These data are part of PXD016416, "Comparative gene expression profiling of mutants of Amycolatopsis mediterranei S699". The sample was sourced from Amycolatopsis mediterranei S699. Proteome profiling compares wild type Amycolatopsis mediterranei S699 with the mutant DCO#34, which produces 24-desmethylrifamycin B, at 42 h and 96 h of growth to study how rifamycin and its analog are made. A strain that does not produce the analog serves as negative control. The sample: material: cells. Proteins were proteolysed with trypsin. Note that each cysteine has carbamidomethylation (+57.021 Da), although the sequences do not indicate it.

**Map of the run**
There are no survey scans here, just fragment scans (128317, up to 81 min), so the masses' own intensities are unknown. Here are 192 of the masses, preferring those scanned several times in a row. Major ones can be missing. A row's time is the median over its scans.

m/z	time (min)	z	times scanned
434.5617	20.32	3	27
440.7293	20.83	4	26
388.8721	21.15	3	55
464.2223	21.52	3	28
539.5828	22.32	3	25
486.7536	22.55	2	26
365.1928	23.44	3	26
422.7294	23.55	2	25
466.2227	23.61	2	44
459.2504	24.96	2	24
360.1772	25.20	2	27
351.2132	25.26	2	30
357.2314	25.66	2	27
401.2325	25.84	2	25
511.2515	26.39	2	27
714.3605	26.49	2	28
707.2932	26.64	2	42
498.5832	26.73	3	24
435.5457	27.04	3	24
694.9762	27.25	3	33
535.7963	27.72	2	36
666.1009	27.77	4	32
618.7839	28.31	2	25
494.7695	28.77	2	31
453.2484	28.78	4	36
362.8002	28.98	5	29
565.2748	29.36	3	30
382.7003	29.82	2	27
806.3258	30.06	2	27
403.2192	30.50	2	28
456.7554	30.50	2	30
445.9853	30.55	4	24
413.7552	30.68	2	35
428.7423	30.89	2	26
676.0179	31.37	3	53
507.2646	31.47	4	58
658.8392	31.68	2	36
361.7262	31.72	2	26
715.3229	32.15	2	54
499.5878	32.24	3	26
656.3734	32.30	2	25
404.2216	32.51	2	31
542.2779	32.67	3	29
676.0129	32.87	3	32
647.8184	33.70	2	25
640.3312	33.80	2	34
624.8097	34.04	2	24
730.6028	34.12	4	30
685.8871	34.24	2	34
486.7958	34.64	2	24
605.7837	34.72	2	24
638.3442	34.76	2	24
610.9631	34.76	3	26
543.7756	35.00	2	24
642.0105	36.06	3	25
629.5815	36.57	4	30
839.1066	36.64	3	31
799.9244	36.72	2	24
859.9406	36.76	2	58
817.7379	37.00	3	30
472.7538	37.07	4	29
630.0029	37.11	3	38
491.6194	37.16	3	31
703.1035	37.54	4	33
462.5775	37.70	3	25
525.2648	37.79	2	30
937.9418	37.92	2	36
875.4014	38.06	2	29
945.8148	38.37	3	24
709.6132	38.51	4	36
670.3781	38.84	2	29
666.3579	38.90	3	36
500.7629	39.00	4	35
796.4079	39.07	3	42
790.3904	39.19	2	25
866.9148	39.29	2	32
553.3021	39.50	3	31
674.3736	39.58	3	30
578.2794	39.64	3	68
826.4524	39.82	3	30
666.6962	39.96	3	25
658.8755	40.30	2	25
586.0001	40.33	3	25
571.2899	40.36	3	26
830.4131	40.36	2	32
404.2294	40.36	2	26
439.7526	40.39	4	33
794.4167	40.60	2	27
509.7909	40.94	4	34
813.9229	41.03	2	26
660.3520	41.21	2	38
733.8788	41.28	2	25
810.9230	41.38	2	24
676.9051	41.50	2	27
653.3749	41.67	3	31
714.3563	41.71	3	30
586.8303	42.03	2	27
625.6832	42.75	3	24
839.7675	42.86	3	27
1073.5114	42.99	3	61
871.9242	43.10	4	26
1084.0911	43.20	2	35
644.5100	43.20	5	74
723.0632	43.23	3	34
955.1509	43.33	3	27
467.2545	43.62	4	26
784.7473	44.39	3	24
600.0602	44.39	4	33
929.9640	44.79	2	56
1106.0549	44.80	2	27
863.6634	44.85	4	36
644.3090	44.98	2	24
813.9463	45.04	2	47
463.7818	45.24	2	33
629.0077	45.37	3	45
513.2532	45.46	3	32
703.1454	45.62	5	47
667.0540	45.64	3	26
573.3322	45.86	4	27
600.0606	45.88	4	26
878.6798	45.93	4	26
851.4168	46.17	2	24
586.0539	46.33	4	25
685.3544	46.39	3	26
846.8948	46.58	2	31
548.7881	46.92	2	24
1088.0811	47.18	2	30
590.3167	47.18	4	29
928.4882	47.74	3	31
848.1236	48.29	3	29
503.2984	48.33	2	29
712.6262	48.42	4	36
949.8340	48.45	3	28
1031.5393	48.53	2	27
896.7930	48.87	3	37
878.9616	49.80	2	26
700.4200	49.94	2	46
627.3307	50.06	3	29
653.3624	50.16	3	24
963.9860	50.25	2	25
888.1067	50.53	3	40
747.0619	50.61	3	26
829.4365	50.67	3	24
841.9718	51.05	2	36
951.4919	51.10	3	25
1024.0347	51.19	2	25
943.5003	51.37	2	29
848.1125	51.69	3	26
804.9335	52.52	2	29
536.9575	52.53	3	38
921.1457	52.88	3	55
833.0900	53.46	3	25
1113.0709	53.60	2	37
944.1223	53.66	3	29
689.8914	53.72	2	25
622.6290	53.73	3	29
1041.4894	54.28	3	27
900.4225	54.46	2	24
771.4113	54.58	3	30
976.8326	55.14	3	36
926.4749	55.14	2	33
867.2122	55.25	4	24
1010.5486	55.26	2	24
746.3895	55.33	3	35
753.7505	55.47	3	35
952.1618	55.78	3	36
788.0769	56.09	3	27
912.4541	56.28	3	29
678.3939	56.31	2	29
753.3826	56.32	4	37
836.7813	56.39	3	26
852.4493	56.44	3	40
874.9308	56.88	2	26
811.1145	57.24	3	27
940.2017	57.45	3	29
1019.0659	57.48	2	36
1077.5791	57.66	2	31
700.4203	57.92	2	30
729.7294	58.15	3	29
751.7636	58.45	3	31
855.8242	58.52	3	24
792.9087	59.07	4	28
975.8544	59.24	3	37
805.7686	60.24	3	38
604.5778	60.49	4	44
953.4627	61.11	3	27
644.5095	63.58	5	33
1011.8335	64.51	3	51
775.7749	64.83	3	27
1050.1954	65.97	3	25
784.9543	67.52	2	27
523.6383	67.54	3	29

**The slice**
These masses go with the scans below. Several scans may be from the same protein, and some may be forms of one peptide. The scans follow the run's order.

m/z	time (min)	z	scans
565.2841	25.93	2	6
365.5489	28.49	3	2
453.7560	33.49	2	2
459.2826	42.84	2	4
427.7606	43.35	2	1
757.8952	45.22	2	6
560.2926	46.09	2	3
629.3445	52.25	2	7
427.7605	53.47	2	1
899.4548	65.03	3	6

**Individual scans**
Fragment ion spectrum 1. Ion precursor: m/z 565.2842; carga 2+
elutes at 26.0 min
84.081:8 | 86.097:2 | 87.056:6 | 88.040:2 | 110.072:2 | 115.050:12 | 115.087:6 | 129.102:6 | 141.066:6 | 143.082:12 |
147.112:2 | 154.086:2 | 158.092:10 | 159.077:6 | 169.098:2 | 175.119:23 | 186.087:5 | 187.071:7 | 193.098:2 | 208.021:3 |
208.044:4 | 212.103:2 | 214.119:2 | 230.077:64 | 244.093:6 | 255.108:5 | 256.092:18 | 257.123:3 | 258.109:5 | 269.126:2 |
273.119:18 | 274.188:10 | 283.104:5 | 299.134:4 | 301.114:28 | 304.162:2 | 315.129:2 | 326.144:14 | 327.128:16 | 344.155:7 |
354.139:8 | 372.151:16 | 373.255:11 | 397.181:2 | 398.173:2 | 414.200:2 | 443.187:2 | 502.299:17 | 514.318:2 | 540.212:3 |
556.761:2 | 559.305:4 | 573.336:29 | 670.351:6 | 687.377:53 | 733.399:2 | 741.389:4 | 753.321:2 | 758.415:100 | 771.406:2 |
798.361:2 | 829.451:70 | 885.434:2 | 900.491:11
Top hit: GGDAAANAEVVR
Confidence: almost certain
Alternative assignments: none close
Peak assignments: a2 at 87.056, imm D at 88.040, b2 at 115.050, internal AA-CO at 115.087, internal AA at 143.082, y1-NH3 at 158.092, internal DA-CO at 159.077, y1 at 175.119, internal AN at 186.087, internal DA at 187.071, internal AAA at 214.119, b3 at 230.077, internal GDA at 244.093, internal AAN at 257.123, internal DAA at 258.109, a4 at 273.119, y2 at 274.188, b4-H2O at 283.104, b4 at 301.114, internal NAE at 315.129, a5 at 344.155, b5-H2O at 354.139, b5 at 372.151, y3 at 373.255, internal NAEV at 414.200, b6 at 443.187, y4 at 502.299, y5 at 573.336, y6-NH3 at 670.351, y6 at 687.377, y7-NH3 at 741.389, y7 at 758.415, y8 at 829.451, y9 at 900.491

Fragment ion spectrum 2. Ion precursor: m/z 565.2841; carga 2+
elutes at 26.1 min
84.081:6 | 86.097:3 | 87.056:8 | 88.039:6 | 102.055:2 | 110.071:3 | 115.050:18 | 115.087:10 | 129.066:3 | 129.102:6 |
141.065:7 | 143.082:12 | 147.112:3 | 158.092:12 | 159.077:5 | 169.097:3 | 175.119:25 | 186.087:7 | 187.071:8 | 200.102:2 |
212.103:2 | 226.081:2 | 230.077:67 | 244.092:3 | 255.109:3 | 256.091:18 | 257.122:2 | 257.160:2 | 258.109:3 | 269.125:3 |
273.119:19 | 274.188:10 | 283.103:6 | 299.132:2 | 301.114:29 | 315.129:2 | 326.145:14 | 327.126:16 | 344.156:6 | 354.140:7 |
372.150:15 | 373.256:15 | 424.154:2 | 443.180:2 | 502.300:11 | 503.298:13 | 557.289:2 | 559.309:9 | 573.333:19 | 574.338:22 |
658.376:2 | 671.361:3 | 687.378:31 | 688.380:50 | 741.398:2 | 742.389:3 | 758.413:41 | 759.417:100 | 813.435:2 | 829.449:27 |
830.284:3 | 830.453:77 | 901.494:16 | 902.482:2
Same precursor as scan 1 and at about the same time. Shared peaks include scan 1's y1, y2, y3, y4, y5, y6, y7 and y8.
Top hit: GGDAAANAEVVR
Confidence: almost certain
Alternative assignments: none close
Peak assignments: a2 at 87.056, imm D at 88.039, imm E at 102.055, b2 at 115.050, internal AA-CO at 115.087, internal AA at 143.082, y1-NH3 at 158.092, internal DA-CO at 159.077, y1 at 175.119, internal AN at 186.087, internal DA at 187.071, b3 at 230.077, internal GDA at 244.092, internal AAN at 257.122, y2-NH3 at 257.160, internal DAA at 258.109, a4 at 273.119, y2 at 274.188, b4-H2O at 283.103, b4 at 301.114, internal NAE at 315.129, a5 at 344.156, b5-H2O at 354.140, b5 at 372.150, y3 at 373.256, b6 at 443.180, y4 at 502.300, y5 at 573.333, y6 at 687.378, y7-NH3 at 741.398, y7 at 758.413, y8 at 829.449

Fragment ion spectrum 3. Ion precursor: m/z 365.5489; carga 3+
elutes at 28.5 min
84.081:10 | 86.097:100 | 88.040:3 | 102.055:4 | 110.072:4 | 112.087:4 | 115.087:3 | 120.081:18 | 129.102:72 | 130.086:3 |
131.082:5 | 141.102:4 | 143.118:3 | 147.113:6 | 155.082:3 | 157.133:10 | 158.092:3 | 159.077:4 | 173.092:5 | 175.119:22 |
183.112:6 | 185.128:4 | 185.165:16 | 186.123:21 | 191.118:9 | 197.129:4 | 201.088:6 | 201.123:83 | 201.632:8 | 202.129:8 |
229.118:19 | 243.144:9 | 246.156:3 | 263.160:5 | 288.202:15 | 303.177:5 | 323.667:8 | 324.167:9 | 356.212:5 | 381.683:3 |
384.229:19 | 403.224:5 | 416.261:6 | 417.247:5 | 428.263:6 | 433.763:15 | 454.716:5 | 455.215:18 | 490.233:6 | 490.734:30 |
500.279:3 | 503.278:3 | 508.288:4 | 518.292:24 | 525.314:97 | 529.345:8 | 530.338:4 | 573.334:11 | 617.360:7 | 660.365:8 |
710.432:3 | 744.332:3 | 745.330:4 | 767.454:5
Top hit: DLVGGKPGPVR
Confidence: almost certain
Alternative assignments: none close
Peak assignments: imm K-NH3 at 84.081, imm L/I at 86.097, a1 at 88.040, imm R-NH3 at 112.087, internal PG at 155.082, y1-NH3 at 158.092, y1 at 175.119, y3^2 at 186.123, internal PV at 197.129, a2 at 201.123, b2 at 229.118, internal GGK at 243.144, y5^2 at 263.160, y8^2 at 384.229, y4 at 428.263, y9^2 at 433.763, y5-NH3 at 508.288, y5 at 525.314, y7 at 710.432, y8 at 767.454

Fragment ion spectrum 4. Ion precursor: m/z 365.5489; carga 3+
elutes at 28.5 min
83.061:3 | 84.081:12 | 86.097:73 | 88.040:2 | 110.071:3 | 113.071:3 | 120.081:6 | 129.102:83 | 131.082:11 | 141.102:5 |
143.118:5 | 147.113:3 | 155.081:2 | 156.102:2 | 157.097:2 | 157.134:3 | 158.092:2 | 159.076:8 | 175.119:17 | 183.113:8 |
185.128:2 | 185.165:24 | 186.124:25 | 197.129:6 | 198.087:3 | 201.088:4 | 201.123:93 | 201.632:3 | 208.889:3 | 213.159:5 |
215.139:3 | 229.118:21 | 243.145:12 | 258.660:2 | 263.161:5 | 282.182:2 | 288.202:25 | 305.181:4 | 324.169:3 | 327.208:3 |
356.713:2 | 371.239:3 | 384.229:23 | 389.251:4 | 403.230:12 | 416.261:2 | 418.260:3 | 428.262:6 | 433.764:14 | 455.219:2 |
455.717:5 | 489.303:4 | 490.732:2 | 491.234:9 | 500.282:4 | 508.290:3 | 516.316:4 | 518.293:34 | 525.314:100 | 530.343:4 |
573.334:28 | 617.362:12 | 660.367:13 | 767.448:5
The same precursor as scan 3 and at about the same time. The peaks in common include that scan's y1, y3^2, y4, y5, y5^2, y8, y8^2 and y9^2.
Top hit: DLVGGKPGPVR
Confidence: almost certain
Alternative assignments: none close
Peak assignments: imm K-NH3 at 84.081, imm L/I at 86.097, a1 at 88.040, internal VG-CO at 129.102, internal PG at 155.081, internal VG at 157.097, y1-NH3 at 158.092, y1 at 175.119, internal LV-CO at 185.165, y3^2 at 186.124, internal PV at 197.129, a2 at 201.123, internal LV at 213.159, b2 at 229.118, internal GGK at 243.145, y5^2 at 263.161, y6^2 at 327.208, y3 at 371.239, y8^2 at 384.229, y4 at 428.262, y9^2 at 433.764, y5-NH3 at 508.290, y5 at 525.314, y8 at 767.448
Looks chimeric with: ASGIDLR (2+), giving b2 at 159.076, y2 at 288.202, y3 at 403.230, y4 at 516.316, y5 at 573.334, y6 at 660.367

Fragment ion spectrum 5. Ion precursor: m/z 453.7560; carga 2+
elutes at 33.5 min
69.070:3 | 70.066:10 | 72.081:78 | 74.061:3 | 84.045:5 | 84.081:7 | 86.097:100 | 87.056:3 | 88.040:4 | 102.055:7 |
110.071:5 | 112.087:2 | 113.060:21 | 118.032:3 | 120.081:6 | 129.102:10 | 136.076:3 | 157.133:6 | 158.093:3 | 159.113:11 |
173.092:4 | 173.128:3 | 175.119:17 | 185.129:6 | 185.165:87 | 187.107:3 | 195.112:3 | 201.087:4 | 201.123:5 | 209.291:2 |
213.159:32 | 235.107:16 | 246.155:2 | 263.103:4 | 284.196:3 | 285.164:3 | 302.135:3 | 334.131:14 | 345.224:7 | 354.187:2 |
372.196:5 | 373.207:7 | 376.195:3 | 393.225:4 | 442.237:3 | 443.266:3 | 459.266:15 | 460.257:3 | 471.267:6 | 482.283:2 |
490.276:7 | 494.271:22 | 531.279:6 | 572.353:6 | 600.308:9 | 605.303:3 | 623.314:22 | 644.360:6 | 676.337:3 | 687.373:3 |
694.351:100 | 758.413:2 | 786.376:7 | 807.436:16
Top hit: VLAETFAR
Confidence: almost certain
Alternative assignments: none close
Peak assignments: imm V at 72.081, imm T at 74.061, imm E-H2O at 84.045, imm L/I at 86.097, imm E at 102.055, imm R-NH3 at 112.087, imm F at 120.081, internal LA-CO at 157.133, y1-NH3 at 158.093, internal AE-CO at 173.092, y1 at 175.119, internal LA at 185.129, a2 at 185.165, internal AE at 201.087, b2 at 213.159, y2 at 246.155, b3 at 284.196, internal AET at 302.135, y3-NH3 at 376.195, y3 at 393.225, y4 at 494.271, y5-H2O at 605.303, y5 at 623.314, y6-H2O at 676.337, y6 at 694.351, y7 at 807.436

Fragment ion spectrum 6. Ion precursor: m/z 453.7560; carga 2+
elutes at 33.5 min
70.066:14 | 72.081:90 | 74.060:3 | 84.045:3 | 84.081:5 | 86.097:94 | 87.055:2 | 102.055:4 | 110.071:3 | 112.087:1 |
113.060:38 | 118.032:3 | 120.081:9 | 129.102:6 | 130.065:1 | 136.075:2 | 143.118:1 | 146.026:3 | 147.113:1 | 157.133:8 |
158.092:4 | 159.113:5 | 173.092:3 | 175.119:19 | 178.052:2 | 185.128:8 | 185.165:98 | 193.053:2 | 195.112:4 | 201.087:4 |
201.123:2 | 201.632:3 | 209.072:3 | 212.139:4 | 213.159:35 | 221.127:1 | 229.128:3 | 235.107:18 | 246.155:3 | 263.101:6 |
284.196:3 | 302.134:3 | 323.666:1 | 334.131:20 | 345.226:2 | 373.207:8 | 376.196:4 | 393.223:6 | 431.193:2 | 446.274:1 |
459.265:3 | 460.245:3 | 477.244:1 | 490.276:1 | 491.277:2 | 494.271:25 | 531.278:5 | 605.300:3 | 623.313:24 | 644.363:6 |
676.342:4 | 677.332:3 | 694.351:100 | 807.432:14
Same precursor as scan 5 and at about the same time. Shared peaks include scan 5's b3, y1, y2, y3, y4, y5, y6 and y7.
Top hit: VLAETFAR
Confidence: almost certain
Alternative assignments: none close
Peak assignments: imm V at 72.081, imm T at 74.060, imm E-H2O at 84.045, imm L/I at 86.097, imm E at 102.055, imm R-NH3 at 112.087, imm F at 120.081, internal LA-CO at 157.133, y1-NH3 at 158.092, internal AE-CO at 173.092, y1 at 175.119, internal LA at 185.128, a2 at 185.165, internal AE at 201.087, b2 at 213.159, y2-NH3 at 229.128, y2 at 246.155, b3 at 284.196, internal AET at 302.134, y3-NH3 at 376.196, y3 at 393.223, y4-NH3 at 477.244, y4 at 494.271, y5-H2O at 605.300, y5 at 623.313, y6-H2O at 676.342, y6 at 694.351, y7 at 807.432

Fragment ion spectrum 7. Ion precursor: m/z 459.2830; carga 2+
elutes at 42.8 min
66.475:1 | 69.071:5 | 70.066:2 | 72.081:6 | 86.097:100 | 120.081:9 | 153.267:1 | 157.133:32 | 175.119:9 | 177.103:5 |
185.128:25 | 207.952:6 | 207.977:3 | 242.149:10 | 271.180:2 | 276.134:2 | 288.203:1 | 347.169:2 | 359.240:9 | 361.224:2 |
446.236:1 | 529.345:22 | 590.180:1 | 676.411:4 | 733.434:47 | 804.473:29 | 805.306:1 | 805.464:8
Top hit: IAGFAVALR
Confidence: almost certain
Alternative assignments: none close
Peak assignments: imm V at 72.081, imm L/I at 86.097, imm F at 120.081, a2 at 157.133, y1 at 175.119, b2 at 185.128, b3 at 242.149, y2-NH3 at 271.180, internal AGF at 276.134, y2 at 288.203, internal AGFA at 347.169, y3 at 359.240, y5 at 529.345, y6 at 676.411, y7 at 733.434, y8 at 804.473

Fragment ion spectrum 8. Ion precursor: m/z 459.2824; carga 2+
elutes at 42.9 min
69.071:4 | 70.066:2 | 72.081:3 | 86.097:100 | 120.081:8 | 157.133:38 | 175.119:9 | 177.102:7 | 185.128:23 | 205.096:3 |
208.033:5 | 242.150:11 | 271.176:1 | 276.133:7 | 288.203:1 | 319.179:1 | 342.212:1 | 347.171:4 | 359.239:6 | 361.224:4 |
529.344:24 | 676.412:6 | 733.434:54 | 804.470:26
The same precursor as scan 7 and at about the same time. The peaks in common include scan 7's b3, y1, y2, y3, y5, y6, y7 and y8.
Top hit: IAGFAVALR
Confidence: almost certain
Alternative assignments: none close
Peak assignments: imm V at 72.081, imm L/I at 86.097, imm F at 120.081, a2 at 157.133, y1 at 175.119, internal GF-CO at 177.102, b2 at 185.128, internal GF at 205.096, b3 at 242.150, y2-NH3 at 271.176, internal AGF at 276.133, y2 at 288.203, y3-NH3 at 342.212, internal AGFA at 347.171, y3 at 359.239, y5 at 529.344, y6 at 676.412, y7 at 733.434, y8 at 804.470

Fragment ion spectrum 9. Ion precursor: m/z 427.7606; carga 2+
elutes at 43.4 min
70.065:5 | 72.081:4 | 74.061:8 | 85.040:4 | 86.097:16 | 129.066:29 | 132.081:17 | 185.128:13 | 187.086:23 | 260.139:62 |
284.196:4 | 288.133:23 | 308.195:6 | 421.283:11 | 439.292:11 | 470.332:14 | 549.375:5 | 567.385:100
Top hit: TWPPLLK
Confidence: highly likely
Alternative assignments: none close
Peak assignments: imm P at 70.065, a1 at 74.061, imm L/I at 86.097, a2 at 260.139, y5^2 at 284.196, b2 at 288.133, internal PPL at 308.195, internal PPLL at 421.283, y4 at 470.332, y5 at 567.385

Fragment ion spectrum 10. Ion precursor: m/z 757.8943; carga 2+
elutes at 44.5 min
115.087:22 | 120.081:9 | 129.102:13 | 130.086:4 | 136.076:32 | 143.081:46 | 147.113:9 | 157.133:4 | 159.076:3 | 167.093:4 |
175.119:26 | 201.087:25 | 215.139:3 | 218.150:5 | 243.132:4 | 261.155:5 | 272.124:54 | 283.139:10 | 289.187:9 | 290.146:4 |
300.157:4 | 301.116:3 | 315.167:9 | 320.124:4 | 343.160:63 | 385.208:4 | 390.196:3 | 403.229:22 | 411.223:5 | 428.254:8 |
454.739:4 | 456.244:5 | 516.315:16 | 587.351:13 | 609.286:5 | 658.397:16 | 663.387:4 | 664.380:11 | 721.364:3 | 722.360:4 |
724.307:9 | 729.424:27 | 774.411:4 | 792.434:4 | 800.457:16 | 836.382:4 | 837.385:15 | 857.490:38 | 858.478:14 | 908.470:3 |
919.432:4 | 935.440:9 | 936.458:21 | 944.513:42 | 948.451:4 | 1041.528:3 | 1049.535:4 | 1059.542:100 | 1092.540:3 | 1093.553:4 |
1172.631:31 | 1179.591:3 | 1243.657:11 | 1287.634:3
Top hit: AAEAIDSGAAAALLDR
Confidence: almost certain
Alternative assignments: none close
Peak assignments: a2 at 115.087, b2 at 143.081, y1 at 175.119, internal AE at 201.087, b3 at 272.124, y2 at 290.146, internal AID at 300.157, a4 at 315.167, b4 at 343.160, internal AEAI at 385.208, y3 at 403.229, b5 at 456.244, y4 at 516.315, y5 at 587.351, y7 at 729.424, y8 at 800.457, y9 at 857.490, y10 at 944.513, y11-H2O at 1041.528, y11 at 1059.542, y12 at 1172.631, y13 at 1243.657

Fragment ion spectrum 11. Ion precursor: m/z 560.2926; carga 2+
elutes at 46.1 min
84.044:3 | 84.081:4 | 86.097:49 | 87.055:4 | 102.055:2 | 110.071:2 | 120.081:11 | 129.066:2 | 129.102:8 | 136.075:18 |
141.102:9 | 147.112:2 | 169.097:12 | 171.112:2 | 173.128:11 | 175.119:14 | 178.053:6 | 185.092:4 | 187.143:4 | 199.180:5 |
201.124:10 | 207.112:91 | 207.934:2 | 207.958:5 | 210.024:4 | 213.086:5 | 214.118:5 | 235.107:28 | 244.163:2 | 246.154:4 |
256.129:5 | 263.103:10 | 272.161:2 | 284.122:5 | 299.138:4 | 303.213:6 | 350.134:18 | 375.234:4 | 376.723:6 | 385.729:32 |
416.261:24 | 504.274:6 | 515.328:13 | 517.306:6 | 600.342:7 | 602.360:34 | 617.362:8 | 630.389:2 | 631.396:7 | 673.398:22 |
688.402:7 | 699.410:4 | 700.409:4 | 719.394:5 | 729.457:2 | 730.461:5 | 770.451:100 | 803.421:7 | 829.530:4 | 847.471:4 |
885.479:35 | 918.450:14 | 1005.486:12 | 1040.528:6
Top hit: SFDPASVGIAR
Confidence: almost certain
Alternative assignments: none close
Peak assignments: imm L/I at 86.097, imm F at 120.081, internal PA-CO at 141.102, internal PA at 169.097, internal GI at 171.112, y1 at 175.119, internal DP-CO at 185.092, a2 at 207.112, internal DP at 213.086, b2 at 235.107, y2 at 246.154, internal PAS at 256.129, internal FD at 263.103, internal DPA at 284.122, b3 at 350.134, y8-H2O^2 at 376.723, y8^2 at 385.729, y4 at 416.261, y5 at 515.328, y6 at 602.360, y7 at 673.398, y8 at 770.451, y9 at 885.479

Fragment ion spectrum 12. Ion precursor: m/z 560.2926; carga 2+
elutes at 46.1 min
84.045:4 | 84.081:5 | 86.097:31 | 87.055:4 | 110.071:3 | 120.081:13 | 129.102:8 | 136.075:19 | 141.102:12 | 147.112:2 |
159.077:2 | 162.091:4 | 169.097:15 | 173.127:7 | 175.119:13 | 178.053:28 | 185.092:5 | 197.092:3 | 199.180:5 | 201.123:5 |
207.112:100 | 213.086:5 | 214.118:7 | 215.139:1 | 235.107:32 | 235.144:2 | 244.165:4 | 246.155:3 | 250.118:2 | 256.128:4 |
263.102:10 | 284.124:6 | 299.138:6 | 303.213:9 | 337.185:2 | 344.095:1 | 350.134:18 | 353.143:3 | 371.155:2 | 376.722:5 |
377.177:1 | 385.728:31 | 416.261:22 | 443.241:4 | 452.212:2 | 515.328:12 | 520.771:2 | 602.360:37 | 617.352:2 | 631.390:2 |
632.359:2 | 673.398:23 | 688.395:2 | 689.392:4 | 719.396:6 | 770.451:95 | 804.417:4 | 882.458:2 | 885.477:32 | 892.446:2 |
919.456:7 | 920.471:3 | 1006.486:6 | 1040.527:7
Same precursor as scan 11 and at about the same time. Shared peaks include scan 11's y2, y4, y5, y6, y7, y8, y8^2 and y9.
Top hit: SFDPASVGIAR
Confidence: almost certain
Alternative assignments: none close
Peak assignments: imm L/I at 86.097, imm F at 120.081, internal PA-CO at 141.102, internal AS at 159.077, internal PA at 169.097, y1 at 175.119, internal DP-CO at 185.092, a2 at 207.112, internal DP at 213.086, b2 at 235.107, y2 at 246.155, internal PAS at 256.128, internal FD at 263.102, internal DPA at 284.124, b3 at 350.134, internal DPAS at 371.155, y8-H2O^2 at 376.722, y8^2 at 385.728, y4 at 416.261, y9^2 at 443.241, y5 at 515.328, y6 at 602.360, y7 at 673.398, y8 at 770.451, y9 at 885.477

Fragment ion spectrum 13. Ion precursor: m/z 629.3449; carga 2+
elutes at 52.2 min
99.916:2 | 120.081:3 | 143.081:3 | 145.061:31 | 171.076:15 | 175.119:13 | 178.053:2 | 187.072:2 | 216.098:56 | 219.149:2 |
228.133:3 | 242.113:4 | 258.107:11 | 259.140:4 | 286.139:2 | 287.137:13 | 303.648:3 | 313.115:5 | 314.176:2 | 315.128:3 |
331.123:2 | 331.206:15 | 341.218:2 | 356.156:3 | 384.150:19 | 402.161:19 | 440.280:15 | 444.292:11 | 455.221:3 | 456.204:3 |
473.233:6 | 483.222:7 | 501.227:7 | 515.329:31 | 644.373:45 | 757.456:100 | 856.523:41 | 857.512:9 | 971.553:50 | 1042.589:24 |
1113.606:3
Top hit: SGAADVLEALGVR
Confidence: almost certain
Alternative assignments: none close
Peak assignments: internal AA at 143.081, b2 at 145.061, y1 at 175.119, internal AD at 187.072, b3 at 216.098, internal AAD at 258.107, a4 at 259.140, internal ADV at 286.139, b4 at 287.137, internal GAAD at 315.128, y3 at 331.206, internal ALGV at 341.218, b5-H2O at 384.150, b5 at 402.161, y4 at 444.292, a6 at 473.233, b6-H2O at 483.222, b6 at 501.227, y5 at 515.329, y6 at 644.373, y7 at 757.456, y8 at 856.523, y9 at 971.553, y10 at 1042.589

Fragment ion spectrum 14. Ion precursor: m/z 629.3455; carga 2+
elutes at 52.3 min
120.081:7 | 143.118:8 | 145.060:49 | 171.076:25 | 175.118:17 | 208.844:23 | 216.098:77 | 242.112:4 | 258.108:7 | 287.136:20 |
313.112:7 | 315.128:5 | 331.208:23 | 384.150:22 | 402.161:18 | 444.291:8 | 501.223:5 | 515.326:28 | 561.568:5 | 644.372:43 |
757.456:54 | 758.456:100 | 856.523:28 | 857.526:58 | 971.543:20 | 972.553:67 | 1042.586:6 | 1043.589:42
Same precursor as scan 13 and at about the same time. Shared peaks include that scan's y3, y4, y5, y6, y7, y8, y9 and y10.
Top hit: SGAADVLEALGVR
Confidence: almost certain
Alternative assignments: none close
Peak assignments: b2 at 145.060, y1 at 175.118, b3 at 216.098, internal AAD at 258.108, b4 at 287.136, internal GAAD at 315.128, y3 at 331.208, b5-H2O at 384.150, b5 at 402.161, y4 at 444.291, b6 at 501.223, y5 at 515.326, y6 at 644.372, y7 at 757.456, y8 at 856.523, y9 at 971.543, y10 at 1042.586

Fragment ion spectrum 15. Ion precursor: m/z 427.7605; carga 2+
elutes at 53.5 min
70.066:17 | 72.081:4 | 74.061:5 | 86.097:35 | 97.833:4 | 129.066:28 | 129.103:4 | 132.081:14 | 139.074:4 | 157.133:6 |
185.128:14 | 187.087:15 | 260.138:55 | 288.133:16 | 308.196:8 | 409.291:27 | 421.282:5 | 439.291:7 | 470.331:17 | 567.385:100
The same precursor as scan 9, but 10 min later. Shared peaks include scan 9's b2, y4 and y5.
Top hit: TWPPLLK
Confidence: highly likely
Alternative assignments: none close
Peak assignments: imm P at 70.066, a1 at 74.061, imm L/I at 86.097, y1-H2O at 129.103, a2 at 260.138, b2 at 288.133, internal PPL at 308.196, internal PPLL at 421.282, y4 at 470.331, y5 at 567.385

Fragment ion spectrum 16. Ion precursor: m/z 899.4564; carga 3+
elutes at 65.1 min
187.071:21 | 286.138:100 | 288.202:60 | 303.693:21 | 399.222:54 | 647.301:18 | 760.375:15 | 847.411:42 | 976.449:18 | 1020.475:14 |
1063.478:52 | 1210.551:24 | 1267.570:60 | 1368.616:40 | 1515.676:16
Top hit: DAVLVNAAAALTAFTGFSESLEDDLR
Confidence: almost certain
Alternative assignments: none close
Peak assignments: b2 at 187.071, b3 at 286.138, y2 at 288.202, b4 at 399.222, y5 at 647.301, y6 at 760.375, y7 at 847.411, y8 at 976.449, y9 at 1063.478, y10 at 1210.551, y11 at 1267.570, y12 at 1368.616, y13 at 1515.676

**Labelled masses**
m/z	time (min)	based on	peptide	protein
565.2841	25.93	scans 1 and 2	GGDAAANAEVVR	trpD
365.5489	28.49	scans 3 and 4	DLVGGKPGPVR	trpD
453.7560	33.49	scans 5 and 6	VLAETFAR	trpD
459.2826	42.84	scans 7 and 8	IAGFAVALR	trpD
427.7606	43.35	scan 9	TWPPLLK	trpD
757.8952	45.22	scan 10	AAEAIDSGAAAALLDR	trpD
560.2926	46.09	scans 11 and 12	SFDPASVGIAR	trpD
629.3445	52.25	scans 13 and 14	SGAADVLEALGVR	trpD
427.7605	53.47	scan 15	TWPPLLK	trpD
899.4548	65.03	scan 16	DAVLVNAAAALTAFTGFSESLEDDLR	trpD

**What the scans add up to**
- Scans 1, 2, 3, 4, 5, 6, 7, 8, 9, 10, 11, 12, 13, 14, 15 and 16: 9 peptides of Anthranilate phosphoribosyltransferase (trpD, A0A9R0NU66). These scans cover residues 8-14, 44-52, 124-136, 208-215, 252-262, 270-318 and 324-339 of its 344 residues.